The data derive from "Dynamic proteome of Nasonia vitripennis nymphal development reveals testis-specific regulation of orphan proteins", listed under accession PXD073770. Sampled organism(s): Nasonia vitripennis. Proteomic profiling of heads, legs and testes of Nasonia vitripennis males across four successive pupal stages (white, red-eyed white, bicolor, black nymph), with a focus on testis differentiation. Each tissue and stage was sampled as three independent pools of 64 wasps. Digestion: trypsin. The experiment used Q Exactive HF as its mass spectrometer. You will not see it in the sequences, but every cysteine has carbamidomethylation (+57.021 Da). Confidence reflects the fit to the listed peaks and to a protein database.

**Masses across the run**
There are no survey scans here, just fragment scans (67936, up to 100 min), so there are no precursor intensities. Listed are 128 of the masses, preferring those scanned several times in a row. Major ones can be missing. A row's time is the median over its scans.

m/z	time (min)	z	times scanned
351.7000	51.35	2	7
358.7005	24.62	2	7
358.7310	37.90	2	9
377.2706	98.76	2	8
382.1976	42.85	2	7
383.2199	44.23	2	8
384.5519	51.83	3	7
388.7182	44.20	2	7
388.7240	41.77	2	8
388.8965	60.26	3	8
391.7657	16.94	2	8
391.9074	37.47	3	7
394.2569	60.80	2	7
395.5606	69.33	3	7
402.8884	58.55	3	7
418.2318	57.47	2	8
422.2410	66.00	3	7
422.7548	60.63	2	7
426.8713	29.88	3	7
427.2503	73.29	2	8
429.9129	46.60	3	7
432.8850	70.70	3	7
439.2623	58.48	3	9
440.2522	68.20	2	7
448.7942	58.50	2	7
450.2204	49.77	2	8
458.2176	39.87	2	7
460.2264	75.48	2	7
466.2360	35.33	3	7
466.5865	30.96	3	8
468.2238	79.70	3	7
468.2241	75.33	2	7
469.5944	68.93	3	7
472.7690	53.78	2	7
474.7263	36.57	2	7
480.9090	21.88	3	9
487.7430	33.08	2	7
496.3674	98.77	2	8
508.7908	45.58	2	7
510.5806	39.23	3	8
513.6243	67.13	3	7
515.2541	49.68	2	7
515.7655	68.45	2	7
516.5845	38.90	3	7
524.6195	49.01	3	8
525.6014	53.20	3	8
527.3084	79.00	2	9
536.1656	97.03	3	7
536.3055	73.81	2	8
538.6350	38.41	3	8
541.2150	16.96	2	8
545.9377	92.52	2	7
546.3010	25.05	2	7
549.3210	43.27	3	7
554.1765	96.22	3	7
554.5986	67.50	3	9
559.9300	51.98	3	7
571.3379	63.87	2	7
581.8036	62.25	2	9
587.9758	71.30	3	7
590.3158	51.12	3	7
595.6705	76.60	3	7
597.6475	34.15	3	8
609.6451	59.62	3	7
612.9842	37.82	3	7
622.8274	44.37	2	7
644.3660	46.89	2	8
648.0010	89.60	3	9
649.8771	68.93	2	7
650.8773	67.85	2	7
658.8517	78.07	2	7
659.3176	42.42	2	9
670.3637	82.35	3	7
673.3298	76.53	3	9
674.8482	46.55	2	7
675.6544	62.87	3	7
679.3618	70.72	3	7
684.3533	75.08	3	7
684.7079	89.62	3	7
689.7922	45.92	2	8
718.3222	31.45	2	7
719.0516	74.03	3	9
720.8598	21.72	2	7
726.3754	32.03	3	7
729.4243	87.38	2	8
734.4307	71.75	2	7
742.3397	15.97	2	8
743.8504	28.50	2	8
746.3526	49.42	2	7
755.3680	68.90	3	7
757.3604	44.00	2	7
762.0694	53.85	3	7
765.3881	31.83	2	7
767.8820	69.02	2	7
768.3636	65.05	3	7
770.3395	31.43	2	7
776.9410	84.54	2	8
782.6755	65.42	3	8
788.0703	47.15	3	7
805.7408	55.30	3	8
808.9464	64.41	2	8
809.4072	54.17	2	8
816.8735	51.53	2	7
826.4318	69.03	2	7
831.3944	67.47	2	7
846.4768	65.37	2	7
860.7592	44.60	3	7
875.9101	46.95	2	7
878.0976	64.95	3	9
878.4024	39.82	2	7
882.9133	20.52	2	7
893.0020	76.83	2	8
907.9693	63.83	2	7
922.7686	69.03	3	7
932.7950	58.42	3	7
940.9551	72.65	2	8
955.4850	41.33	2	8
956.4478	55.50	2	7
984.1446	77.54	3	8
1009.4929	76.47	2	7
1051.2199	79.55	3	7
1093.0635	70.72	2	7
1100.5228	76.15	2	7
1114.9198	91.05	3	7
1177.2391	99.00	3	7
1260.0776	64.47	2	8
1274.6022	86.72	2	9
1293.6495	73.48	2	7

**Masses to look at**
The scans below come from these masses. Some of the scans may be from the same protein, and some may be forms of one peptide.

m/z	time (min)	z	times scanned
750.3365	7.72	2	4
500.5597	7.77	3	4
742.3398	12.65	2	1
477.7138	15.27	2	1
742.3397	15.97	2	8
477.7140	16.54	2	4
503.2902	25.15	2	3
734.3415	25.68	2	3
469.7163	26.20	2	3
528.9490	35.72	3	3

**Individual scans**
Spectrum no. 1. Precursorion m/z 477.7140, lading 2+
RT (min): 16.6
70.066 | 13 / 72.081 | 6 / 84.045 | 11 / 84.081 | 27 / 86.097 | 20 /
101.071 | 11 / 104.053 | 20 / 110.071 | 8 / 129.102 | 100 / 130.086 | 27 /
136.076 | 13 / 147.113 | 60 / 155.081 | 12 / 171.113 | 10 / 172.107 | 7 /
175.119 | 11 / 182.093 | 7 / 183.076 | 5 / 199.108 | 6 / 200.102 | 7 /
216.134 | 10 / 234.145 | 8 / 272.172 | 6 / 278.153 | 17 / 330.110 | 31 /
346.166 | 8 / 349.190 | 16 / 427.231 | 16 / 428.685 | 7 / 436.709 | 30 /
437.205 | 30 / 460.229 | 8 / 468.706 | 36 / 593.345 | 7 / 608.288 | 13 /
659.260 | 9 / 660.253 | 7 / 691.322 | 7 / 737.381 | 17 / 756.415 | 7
Assignments: 147.11 is y1 | 278.15 is y2 | 349.19 is y3 | 608.29 is y5 | 200.10 is b2 | 129.10 is y1-H2O | 130.09 is y1-NH3 | 691.32 is y6-CH4SO | 182.09 is b2-H2O | 183.08 is b2-NH3 | 330.11 is b3-NH3 | 659.26 is b6-H2O | 660.25 is b6-NH3 | 101.07 is a1 | 172.11 is a2 | 468.71 is precursor-H2O++ | 84.05 is imm Q-NH3 | 84.08 is imm K-NH3 | 104.05 is imm M
Ranked matches: {"QAM[Oxidation]MQAMK": 0.99}

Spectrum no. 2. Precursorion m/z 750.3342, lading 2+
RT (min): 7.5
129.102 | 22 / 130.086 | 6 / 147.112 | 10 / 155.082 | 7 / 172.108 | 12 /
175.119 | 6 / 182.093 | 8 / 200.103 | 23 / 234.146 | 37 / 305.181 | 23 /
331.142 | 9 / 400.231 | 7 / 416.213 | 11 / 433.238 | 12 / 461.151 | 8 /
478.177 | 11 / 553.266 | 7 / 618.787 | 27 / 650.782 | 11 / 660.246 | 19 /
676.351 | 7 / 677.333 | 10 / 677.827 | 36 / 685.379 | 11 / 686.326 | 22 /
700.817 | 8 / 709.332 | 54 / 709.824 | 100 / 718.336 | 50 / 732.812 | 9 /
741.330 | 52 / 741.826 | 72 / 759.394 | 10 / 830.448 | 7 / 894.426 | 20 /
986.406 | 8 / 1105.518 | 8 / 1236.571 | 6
Relative to scan 1, this peptide measures about 545.24 Da heavier. Shared peaks include that scan's b2 and y1. Moved by the same mass: scan 1's y3 to 894.43 (y8 here).
Assignments: 147.11 is y1 | 234.15 is y2 | 305.18 is y3 | 433.24 is y4 | 676.35 is y6 | 894.43 is y8 | 650.78 is y11++ | 200.10 is b2 | 331.14 is b3 | 478.18 is b4 | 129.10 is y1-H2O | 130.09 is y1-NH3 | 416.21 is y4-NH3 | 759.39 is y7-CH4SO | 1105.52 is y10-CH4SO | 1236.57 is y11-CH4SO | 618.79 is y11-CH4SO++ | 182.09 is b2-H2O | 461.15 is b4-NH3 | 660.25 is b6-NH3 | 172.11 is a2 | 718.34 is precursor-CH4SO++ | 741.33 is precursor-H2O++ | 741.83 is precursor-NH3++
Ranked matches: {"QAMM[Oxidation]QAM[Oxidation]KDQASK": 0.95}

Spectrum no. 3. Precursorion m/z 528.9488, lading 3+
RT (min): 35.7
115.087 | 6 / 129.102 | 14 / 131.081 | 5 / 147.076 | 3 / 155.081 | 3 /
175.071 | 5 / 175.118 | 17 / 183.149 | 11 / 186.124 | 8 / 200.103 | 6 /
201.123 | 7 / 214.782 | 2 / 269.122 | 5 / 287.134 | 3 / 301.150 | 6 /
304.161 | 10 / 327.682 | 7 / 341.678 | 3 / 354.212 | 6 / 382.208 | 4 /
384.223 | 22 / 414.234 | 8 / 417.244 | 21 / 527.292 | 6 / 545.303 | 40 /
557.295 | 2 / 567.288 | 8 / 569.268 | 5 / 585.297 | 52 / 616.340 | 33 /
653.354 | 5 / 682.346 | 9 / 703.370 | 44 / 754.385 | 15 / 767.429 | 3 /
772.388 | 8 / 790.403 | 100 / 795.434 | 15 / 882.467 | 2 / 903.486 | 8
Assignments: 175.12 is y1 | 304.16 is y2 | 417.24 is y3 | 545.30 is y4 | 616.34 is y5 | 703.37 is y6 | 790.40 is y7 | 903.49 is y8 | 186.12 is b2 | 301.15 is b3 | 414.23 is b4 | 585.30 is b7 | 682.35 is b8 | 341.68 is b8++ | 795.43 is b9 | 882.47 is b10 | 287.13 is y2-NH3 | 527.29 is y4-H2O | 772.39 is y7-H2O | 567.29 is b7-H2O | 147.08 is internal SS-CO | 155.08 is internal GP | 175.07 is internal SS | 200.10 is internal AQ | 201.12 is internal IS | 269.12 is internal GGGP
Ranked matches: {"GKDIGGGPISSAQLER": 0.99}

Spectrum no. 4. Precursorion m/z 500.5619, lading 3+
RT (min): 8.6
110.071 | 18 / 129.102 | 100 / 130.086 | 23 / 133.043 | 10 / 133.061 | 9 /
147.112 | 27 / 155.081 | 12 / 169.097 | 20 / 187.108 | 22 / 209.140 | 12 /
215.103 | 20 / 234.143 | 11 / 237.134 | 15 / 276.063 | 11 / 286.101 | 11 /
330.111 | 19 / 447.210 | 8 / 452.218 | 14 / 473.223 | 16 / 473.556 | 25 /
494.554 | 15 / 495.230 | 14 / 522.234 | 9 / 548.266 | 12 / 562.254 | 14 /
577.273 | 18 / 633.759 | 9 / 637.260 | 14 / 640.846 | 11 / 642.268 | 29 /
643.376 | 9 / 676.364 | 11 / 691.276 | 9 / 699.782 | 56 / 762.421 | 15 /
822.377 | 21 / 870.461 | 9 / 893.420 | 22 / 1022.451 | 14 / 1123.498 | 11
Assignments: 147.11 is y1 | 234.14 is y2 | 548.27 is y5 | 676.36 is y6 | 577.27 is y10++ | 633.76 is b11++ | 129.10 is y1-H2O | 130.09 is y1-NH3 | 642.27 is y11-NH3++ | 330.11 is b3-NH3 | 494.55 is precursor-H2O+++
Ranked matches: {"QAM[Oxidation]MQAM[Oxidation]KDQASK": 0.45, "QAM[Oxidation]M[Oxidation]QAMKDQASK": 0.40}
Further peaks fit a co-eluting peptide: VDCTEAGKDTCNK, charge 3, m/z 499.88; its peaks: 215.10 is b2 | 522.23 is y4 | 637.26 is y5 | 822.38 is y7 | 1022.45 is y9 | 1123.50 is y10

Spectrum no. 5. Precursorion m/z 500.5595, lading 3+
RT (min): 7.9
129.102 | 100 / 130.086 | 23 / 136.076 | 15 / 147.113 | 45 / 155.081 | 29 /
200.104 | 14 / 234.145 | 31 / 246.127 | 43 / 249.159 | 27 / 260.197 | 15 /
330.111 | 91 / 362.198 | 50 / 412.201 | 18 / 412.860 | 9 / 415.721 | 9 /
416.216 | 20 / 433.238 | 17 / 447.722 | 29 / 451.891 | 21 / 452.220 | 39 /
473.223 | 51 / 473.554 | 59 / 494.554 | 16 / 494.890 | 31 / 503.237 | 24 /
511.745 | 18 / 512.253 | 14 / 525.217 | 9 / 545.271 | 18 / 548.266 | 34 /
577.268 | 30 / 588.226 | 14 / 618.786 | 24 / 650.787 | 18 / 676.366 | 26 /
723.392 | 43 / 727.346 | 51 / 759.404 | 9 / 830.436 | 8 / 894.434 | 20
Same neutral mass as scan 2, at another charge and at about the same time. A modification may sit on another residue here, which would move the fragments between the two sites. Recurring here: scan 2's b2, y1, y2, y4, y6, y8 and y11++.
Assignments: 147.11 is y1 | 234.15 is y2 | 433.24 is y4 | 548.27 is y5 | 676.37 is y6 | 412.20 is y7++ | 894.43 is y8 | 447.72 is y8++ | 511.75 is y9++ | 577.27 is y10++ | 650.79 is y11++ | 200.10 is b2 | 129.10 is y1-H2O | 130.09 is y1-NH3 | 416.22 is y4-NH3 | 830.44 is y8-CH4SO | 415.72 is y8-CH4SO++ | 503.24 is y9-NH3++ | 545.27 is y10-CH4SO++ | 618.79 is y11-CH4SO++ | 330.11 is b3-NH3 | 588.23 is b5-H2O | 525.22 is b9-H2O++ | 494.55 is precursor-H2O+++ | 494.89 is precursor-NH3+++
Ranked matches: {"QAM[Oxidation]MQAM[Oxidation]KDQASK": 0.98}

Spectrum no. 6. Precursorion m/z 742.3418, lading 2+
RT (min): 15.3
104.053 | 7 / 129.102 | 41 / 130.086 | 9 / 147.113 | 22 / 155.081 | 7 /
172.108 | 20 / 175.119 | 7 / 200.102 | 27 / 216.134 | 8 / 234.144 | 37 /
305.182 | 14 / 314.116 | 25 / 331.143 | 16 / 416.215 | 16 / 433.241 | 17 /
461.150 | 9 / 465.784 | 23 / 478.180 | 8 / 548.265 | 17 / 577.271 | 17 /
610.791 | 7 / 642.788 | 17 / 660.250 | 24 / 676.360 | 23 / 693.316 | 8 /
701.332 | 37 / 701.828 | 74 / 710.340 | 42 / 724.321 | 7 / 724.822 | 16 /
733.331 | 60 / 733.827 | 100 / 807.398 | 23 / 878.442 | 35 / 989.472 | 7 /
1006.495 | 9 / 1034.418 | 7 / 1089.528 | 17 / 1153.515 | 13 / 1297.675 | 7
Against scan 2, the neutral mass is about 15.98 Da lighter. Recurring here: that scan's b2, b3, b4, y1, y2, y3, y4 and y6. Shifted by that mass, divided by the ion's charge: scan 2's y8 to 878.44, y11++ to 642.79.
Assignments: 147.11 is y1 | 234.14 is y2 | 305.18 is y3 | 433.24 is y4 | 548.27 is y5 | 676.36 is y6 | 807.40 is y7 | 878.44 is y8 | 1006.50 is y9 | 577.27 is y10++ | 642.79 is y11++ | 200.10 is b2 | 331.14 is b3 | 478.18 is b4 | 129.10 is y1-H2O | 130.09 is y1-NH3 | 216.13 is y2-H2O | 416.22 is y4-NH3 | 989.47 is y9-NH3 | 1089.53 is y10-CH4SO | 610.79 is y11-CH4SO++ | 314.12 is b3-NH3 | 461.15 is b4-NH3 | 660.25 is b6-NH3 | 1034.42 is b9-NH3 | 172.11 is a2 | 710.34 is precursor-CH4SO++ | 733.33 is precursor-H2O++ | 733.83 is precursor-NH3++ | 104.05 is imm M
Ranked matches: {"QAMM[Oxidation]QAMKDQASK": 0.99}

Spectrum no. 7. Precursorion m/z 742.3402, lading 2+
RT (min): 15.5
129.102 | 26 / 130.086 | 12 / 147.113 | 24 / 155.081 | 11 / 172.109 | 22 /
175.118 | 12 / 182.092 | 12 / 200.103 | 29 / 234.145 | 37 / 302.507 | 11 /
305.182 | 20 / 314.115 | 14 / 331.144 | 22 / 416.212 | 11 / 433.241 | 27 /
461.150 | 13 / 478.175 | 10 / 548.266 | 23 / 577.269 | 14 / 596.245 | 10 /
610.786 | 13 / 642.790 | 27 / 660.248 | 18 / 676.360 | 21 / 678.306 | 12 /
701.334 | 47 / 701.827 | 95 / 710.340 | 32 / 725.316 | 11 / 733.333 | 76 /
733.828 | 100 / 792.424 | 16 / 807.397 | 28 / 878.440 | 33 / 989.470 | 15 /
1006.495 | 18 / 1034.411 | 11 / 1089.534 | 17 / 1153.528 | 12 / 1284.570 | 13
The same precursor as scan 6 and at about the same time. Shared peaks include that scan's y4, y5, y6, y7, y8, y9, y10++ and y11++.
Assignments: 147.11 is y1 | 234.15 is y2 | 305.18 is y3 | 433.24 is y4 | 548.27 is y5 | 676.36 is y6 | 807.40 is y7 | 878.44 is y8 | 1006.50 is y9 | 1153.53 is y10 | 577.27 is y10++ | 1284.57 is y11 | 642.79 is y11++ | 678.31 is y12++ | 200.10 is b2 | 331.14 is b3 | 478.18 is b4 | 129.10 is y1-H2O | 130.09 is y1-NH3 | 416.21 is y4-NH3 | 989.47 is y9-NH3 | 1089.53 is y10-CH4SO | 610.79 is y11-CH4SO++ | 182.09 is b2-H2O | 314.12 is b3-NH3 | 461.15 is b4-NH3 | 660.25 is b6-NH3 | 1034.41 is b9-NH3 | 172.11 is a2 | 710.34 is precursor-CH4SO++ | 733.33 is precursor-H2O++ | 733.83 is precursor-NH3++
Ranked matches: {"QAMM[Oxidation]QAMKDQASK": 0.99}

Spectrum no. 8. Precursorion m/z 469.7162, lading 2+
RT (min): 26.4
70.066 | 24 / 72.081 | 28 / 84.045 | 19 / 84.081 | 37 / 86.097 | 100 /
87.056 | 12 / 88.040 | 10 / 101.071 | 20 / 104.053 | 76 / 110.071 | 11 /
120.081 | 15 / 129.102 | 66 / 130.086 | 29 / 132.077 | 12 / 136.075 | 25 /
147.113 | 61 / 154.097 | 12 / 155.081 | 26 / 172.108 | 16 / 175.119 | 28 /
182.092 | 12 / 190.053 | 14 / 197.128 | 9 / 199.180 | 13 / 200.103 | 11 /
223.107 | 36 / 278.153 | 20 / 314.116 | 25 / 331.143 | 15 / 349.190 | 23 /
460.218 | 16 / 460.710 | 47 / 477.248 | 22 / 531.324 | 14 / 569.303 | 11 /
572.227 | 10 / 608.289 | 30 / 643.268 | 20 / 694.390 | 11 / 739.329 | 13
Against scan 1, the neutral mass is about 16.00 Da lighter. Recurring here: that scan's b2, y1, y2, y3 and y5.
Assignments: 147.11 is y1 | 278.15 is y2 | 349.19 is y3 | 477.25 is y4 | 608.29 is y5 | 739.33 is y6 | 200.10 is b2 | 331.14 is b3 | 129.10 is y1-H2O | 130.09 is y1-NH3 | 460.22 is y4-NH3 | 182.09 is b2-H2O | 314.12 is b3-NH3 | 572.23 is b5-H2O | 643.27 is b6-H2O | 101.07 is a1 | 172.11 is a2 | 460.71 is precursor-H2O++ | 84.05 is imm Q-NH3 | 84.08 is imm K-NH3 | 104.05 is imm M
Ranked matches: {"QAMMQAMK": 0.99}

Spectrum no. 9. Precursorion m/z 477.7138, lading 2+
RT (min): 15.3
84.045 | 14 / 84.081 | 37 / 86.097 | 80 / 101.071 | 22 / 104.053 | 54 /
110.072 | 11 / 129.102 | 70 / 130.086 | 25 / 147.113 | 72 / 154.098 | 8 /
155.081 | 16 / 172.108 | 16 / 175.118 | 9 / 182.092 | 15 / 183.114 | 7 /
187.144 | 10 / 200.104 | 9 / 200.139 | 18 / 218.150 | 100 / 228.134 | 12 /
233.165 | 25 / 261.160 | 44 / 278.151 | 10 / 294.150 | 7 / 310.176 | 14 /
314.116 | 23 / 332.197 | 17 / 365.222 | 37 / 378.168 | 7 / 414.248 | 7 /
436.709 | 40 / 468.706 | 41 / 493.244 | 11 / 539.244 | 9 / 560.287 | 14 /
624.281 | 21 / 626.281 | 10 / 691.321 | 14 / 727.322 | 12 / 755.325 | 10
Relative to scan 8, this peptide measures about 16.00 Da heavier. Shared peaks include that scan's b2 and y1. Shifted by that mass: that scan's y2 to 294.15, y4 to 493.24, y5 to 624.28, y6 to 755.33.
Assignments: 147.11 is y1 | 294.15 is y2 | 493.24 is y4 | 624.28 is y5 | 755.33 is y6 | 378.17 is y6++ | 200.10 is b2 | 129.10 is y1-H2O | 130.09 is y1-NH3 | 560.29 is y5-CH4SO | 182.09 is b2-H2O | 314.12 is b3-NH3 | 101.07 is a1 | 172.11 is a2 | 468.71 is precursor-H2O++ | 84.05 is imm Q-NH3 | 84.08 is imm K-NH3 | 104.05 is imm M
Ranked matches: {"QAMMQAM[Oxidation]K": 0.85, "QAMM[Oxidation]QAMK": 0.15}

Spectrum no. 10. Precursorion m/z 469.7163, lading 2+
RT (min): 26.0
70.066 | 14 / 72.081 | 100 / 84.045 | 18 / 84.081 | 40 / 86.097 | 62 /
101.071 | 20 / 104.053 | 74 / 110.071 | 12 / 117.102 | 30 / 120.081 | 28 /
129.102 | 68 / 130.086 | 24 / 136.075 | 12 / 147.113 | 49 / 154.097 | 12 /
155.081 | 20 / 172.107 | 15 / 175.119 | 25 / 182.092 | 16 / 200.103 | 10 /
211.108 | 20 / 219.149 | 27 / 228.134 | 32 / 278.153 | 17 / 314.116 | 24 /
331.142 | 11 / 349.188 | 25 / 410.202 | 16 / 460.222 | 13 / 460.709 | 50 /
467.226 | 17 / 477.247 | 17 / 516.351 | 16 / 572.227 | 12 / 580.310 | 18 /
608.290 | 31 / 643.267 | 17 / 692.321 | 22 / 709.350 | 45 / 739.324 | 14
The same precursor as scan 8 and at about the same time. The peaks in common include that scan's b2, b3, y1, y2, y3, y4, y5 and y6.
Assignments: 147.11 is y1 | 278.15 is y2 | 349.19 is y3 | 477.25 is y4 | 608.29 is y5 | 739.32 is y6 | 200.10 is b2 | 331.14 is b3 | 129.10 is y1-H2O | 130.09 is y1-NH3 | 460.22 is y4-NH3 | 182.09 is b2-H2O | 314.12 is b3-NH3 | 572.23 is b5-H2O | 643.27 is b6-H2O | 101.07 is a1 | 172.11 is a2 | 460.71 is precursor-H2O++ | 84.05 is imm Q-NH3 | 84.08 is imm K-NH3 | 104.05 is imm M
Ranked matches: {"QAMMQAMK": 0.99}

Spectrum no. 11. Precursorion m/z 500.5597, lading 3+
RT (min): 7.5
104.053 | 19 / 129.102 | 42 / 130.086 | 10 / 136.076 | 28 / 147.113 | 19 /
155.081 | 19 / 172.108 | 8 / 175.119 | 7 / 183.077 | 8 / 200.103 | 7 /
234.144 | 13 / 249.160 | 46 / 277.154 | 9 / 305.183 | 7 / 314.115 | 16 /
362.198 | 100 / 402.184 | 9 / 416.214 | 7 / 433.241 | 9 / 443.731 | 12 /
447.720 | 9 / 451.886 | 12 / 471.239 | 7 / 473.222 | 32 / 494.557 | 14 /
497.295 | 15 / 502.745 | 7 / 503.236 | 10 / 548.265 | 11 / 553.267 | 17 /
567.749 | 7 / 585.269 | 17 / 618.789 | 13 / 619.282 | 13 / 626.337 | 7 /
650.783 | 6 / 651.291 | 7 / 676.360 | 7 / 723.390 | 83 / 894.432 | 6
The same precursor as scan 5 and at about the same time. A modification may sit on another residue here, which would move the fragments between the two sites. Shared peaks include scan 5's y1, y2, y4, y5, y6, y8, y8++ and y11++.
Assignments: 147.11 is y1 | 234.14 is y2 | 305.18 is y3 | 433.24 is y4 | 548.27 is y5 | 676.36 is y6 | 894.43 is y8 | 447.72 is y8++ | 585.27 is y10++ | 650.78 is y11++ | 200.10 is b2 | 129.10 is y1-H2O | 130.09 is y1-NH3 | 416.21 is y4-NH3 | 502.75 is y9-H2O++ | 503.24 is y9-NH3++ | 553.27 is y10-CH4SO++ | 618.79 is y11-CH4SO++ | 183.08 is b2-NH3 | 314.12 is b3-NH3 | 172.11 is a2 | 494.56 is precursor-H2O+++ | 104.05 is imm M
Ranked matches: {"QAMM[Oxidation]QAM[Oxidation]KDQASK": 0.98}

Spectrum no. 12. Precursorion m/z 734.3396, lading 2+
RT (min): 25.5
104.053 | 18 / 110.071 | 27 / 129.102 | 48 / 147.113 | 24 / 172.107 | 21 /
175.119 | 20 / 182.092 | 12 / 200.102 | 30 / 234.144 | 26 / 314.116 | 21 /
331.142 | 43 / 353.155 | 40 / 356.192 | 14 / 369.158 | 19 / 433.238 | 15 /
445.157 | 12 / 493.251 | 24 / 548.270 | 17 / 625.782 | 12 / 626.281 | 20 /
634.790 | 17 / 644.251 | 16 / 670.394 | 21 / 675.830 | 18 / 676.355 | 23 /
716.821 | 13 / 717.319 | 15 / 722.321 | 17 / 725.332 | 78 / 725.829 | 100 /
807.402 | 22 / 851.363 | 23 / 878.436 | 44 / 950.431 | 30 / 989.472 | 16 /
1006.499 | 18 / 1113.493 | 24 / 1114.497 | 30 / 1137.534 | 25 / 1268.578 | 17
Compared with scan 7, the neutral mass is about 16.00 Da lighter. Recurring here: that scan's y1, y2, y4, y5, y6, y7, y8 and y9. Moved by the same mass, divided by the ion's charge: that scan's y10 to 1137.53, y11 to 1268.58, y11++ to 634.79.
Assignments: 147.11 is y1 | 234.14 is y2 | 433.24 is y4 | 548.27 is y5 | 676.36 is y6 | 807.40 is y7 | 878.44 is y8 | 1006.50 is y9 | 1137.53 is y10 | 1268.58 is y11 | 634.79 is y11++ | 200.10 is b2 | 331.14 is b3 | 129.10 is y1-H2O | 989.47 is y9-NH3 | 625.78 is y11-H2O++ | 626.28 is y11-NH3++ | 182.09 is b2-H2O | 314.12 is b3-NH3 | 445.16 is b4-NH3 | 644.25 is b6-NH3 | 172.11 is a2 | 725.33 is precursor-H2O++ | 725.83 is precursor-NH3++ | 104.05 is imm M
Ranked matches: {"QAMMQAMKDQASK": 0.99}

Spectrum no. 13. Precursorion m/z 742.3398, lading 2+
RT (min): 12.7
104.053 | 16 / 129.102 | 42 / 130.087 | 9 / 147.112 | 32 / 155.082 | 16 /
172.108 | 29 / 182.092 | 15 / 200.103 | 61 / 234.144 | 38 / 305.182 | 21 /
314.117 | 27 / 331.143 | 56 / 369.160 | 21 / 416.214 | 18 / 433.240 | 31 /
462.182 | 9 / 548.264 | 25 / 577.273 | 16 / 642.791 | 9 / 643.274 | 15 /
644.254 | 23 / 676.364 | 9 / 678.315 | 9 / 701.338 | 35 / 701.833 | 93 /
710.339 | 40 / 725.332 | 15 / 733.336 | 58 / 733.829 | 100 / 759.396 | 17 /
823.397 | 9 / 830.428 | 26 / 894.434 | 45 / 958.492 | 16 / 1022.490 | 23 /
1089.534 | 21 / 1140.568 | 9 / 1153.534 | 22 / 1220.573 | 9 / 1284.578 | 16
The same precursor as scan 7, but 3 min earlier. A modification may sit on another residue here, which would move the fragments between the two sites. Recurring here: that scan's y4, y5, y6, y10, y10++, y11, y11++ and y12++.
Assignments: 147.11 is y1 | 234.14 is y2 | 305.18 is y3 | 433.24 is y4 | 548.26 is y5 | 676.36 is y6 | 823.40 is y7 | 894.43 is y8 | 1022.49 is y9 | 1153.53 is y10 | 577.27 is y10++ | 1284.58 is y11 | 642.79 is y11++ | 678.32 is y12++ | 200.10 is b2 | 331.14 is b3 | 462.18 is b4 | 129.10 is y1-H2O | 130.09 is y1-NH3 | 416.21 is y4-NH3 | 759.40 is y7-CH4SO | 958.49 is y9-CH4SO | 1089.53 is y10-CH4SO | 1220.57 is y11-CH4SO | 182.09 is b2-H2O | 314.12 is b3-NH3 | 643.27 is b6-H2O | 644.25 is b6-NH3 | 172.11 is a2 | 710.34 is precursor-CH4SO++ | 733.34 is precursor-H2O++ | 733.83 is precursor-NH3++ | 104.05 is imm M
Ranked matches: {"QAMMQAM[Oxidation]KDQASK": 0.99}

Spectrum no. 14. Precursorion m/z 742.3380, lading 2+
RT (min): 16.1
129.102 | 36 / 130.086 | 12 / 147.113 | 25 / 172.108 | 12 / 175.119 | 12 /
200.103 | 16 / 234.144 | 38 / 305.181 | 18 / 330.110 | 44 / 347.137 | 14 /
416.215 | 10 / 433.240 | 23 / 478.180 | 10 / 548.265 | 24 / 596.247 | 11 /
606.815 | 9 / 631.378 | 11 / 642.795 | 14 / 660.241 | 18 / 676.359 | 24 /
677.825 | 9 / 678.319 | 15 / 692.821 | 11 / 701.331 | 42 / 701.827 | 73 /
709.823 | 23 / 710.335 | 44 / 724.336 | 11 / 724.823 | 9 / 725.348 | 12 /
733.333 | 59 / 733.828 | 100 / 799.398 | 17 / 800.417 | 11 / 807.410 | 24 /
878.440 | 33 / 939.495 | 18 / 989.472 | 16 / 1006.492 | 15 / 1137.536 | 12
Same precursor as scan 13, but 3 min later. A modification may sit on another residue here, which would move the fragments between the two sites. Shared peaks include scan 13's y1, y2, y3, y4, y5, y6, y11++ and y12++.
Assignments: 147.11 is y1 | 234.14 is y2 | 305.18 is y3 | 433.24 is y4 | 548.27 is y5 | 676.36 is y6 | 807.41 is y7 | 878.44 is y8 | 1006.49 is y9 | 1137.54 is y10 | 642.80 is y11++ | 678.32 is y12++ | 200.10 is b2 | 347.14 is b3 | 478.18 is b4 | 129.10 is y1-H2O | 130.09 is y1-NH3 | 416.22 is y4-NH3 | 989.47 is y9-NH3 | 330.11 is b3-NH3 | 660.24 is b6-NH3 | 172.11 is a2 | 710.34 is precursor-CH4SO++ | 733.33 is precursor-H2O++ | 733.83 is precursor-NH3++
Ranked matches: {"QAM[Oxidation]MQAMKDQASK": 0.99}

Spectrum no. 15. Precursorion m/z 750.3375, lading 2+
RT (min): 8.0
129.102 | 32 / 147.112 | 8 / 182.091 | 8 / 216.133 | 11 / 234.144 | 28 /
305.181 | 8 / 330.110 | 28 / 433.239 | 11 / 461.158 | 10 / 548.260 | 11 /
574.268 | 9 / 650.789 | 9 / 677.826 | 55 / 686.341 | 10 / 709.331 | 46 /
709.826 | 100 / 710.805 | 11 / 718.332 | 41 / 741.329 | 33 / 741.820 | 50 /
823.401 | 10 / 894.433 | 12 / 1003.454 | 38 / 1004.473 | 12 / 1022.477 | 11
The same neutral mass as scan 11, in a different charge state. A modification may sit on another residue here, which would move the fragments between the two sites. Shared peaks include that scan's y1, y2, y3, y4, y5, y8 and y11++.
Assignments: 147.11 is y1 | 234.14 is y2 | 305.18 is y3 | 433.24 is y4 | 548.26 is y5 | 823.40 is y7 | 894.43 is y8 | 650.79 is y11++ | 129.10 is y1-H2O | 216.13 is y2-H2O | 1004.47 is y9-H2O | 182.09 is b2-H2O | 330.11 is b3-NH3 | 718.33 is precursor-CH4SO++ | 741.33 is precursor-H2O++ | 741.82 is precursor-NH3++
Ranked matches: {"QAM[Oxidation]MQAM[Oxidation]KDQASK": 0.80, "QAMM[Oxidation]QAM[Oxidation]KDQASK": 0.15}

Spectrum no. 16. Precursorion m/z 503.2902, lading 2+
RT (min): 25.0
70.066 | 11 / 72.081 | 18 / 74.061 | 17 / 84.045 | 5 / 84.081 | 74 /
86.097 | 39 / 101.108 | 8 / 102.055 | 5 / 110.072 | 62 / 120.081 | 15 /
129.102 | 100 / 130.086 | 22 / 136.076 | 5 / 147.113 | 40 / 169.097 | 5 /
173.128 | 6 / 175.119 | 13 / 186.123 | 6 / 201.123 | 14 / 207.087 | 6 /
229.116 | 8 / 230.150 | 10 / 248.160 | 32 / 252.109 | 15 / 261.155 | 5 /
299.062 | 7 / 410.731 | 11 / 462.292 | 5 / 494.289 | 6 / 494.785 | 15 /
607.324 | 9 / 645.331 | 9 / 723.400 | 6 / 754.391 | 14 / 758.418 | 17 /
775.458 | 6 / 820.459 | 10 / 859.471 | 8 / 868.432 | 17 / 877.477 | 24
Assignments: 147.11 is y1 | 248.16 is y2 | 462.29 is y4 | 723.40 is y6 | 820.46 is y7 | 410.73 is y7++ | 877.48 is y8 | 186.12 is b2 | 645.33 is b6 | 758.42 is b7 | 859.47 is b8 | 129.10 is y1-H2O | 130.09 is y1-NH3 | 230.15 is y2-H2O | 169.10 is b2-NH3 | 101.11 is a1 | 494.29 is precursor-H2O++ | 70.07 is imm P | 74.06 is imm T | 84.08 is imm K-NH3 | 86.10 is imm L/I | 120.08 is imm F
Ranked matches: {"KGPNFTITK": 0.99}

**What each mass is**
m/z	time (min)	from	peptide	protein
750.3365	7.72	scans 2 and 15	QAMM[Oxidation]QAM[Oxidation]KDQASK	Troponin T (A0A7M7QA75)
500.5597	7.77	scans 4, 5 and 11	QAMM[Oxidation]QAM[Oxidation]KDQASK	Troponin T (A0A7M7QA75)
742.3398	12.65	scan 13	QAMMQAM[Oxidation]KDQASK	Troponin T (A0A7M7QA75)
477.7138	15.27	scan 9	QAMMQAM[Oxidation]K (site uncertain)	Troponin T (A0A7M7QA75)
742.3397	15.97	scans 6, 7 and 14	QAMM[Oxidation]QAMKDQASK	Troponin T (A0A7M7QA75)
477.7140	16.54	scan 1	QAM[Oxidation]MQAMK	Troponin T (A0A7M7QA75)
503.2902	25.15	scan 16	KGPNFTITK	Troponin T (A0A7M7QA75)
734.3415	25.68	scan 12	QAMMQAMKDQASK	Troponin T (A0A7M7QA75)
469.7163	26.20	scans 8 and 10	QAMMQAMK	Troponin T (A0A7M7QA75)
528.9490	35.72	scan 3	GKDIGGGPISSAQLER	Troponin T (A0A7M7QA75)

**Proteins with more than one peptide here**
- Scans 1, 2, 3, 4, 5, 6, 7, 8, 9, 10, 11, 12, 13, 14, 15 and 16: 4 peptides of Troponin T (A0A7M7QA75). These scans cover residues 164-201 of its 435 residues.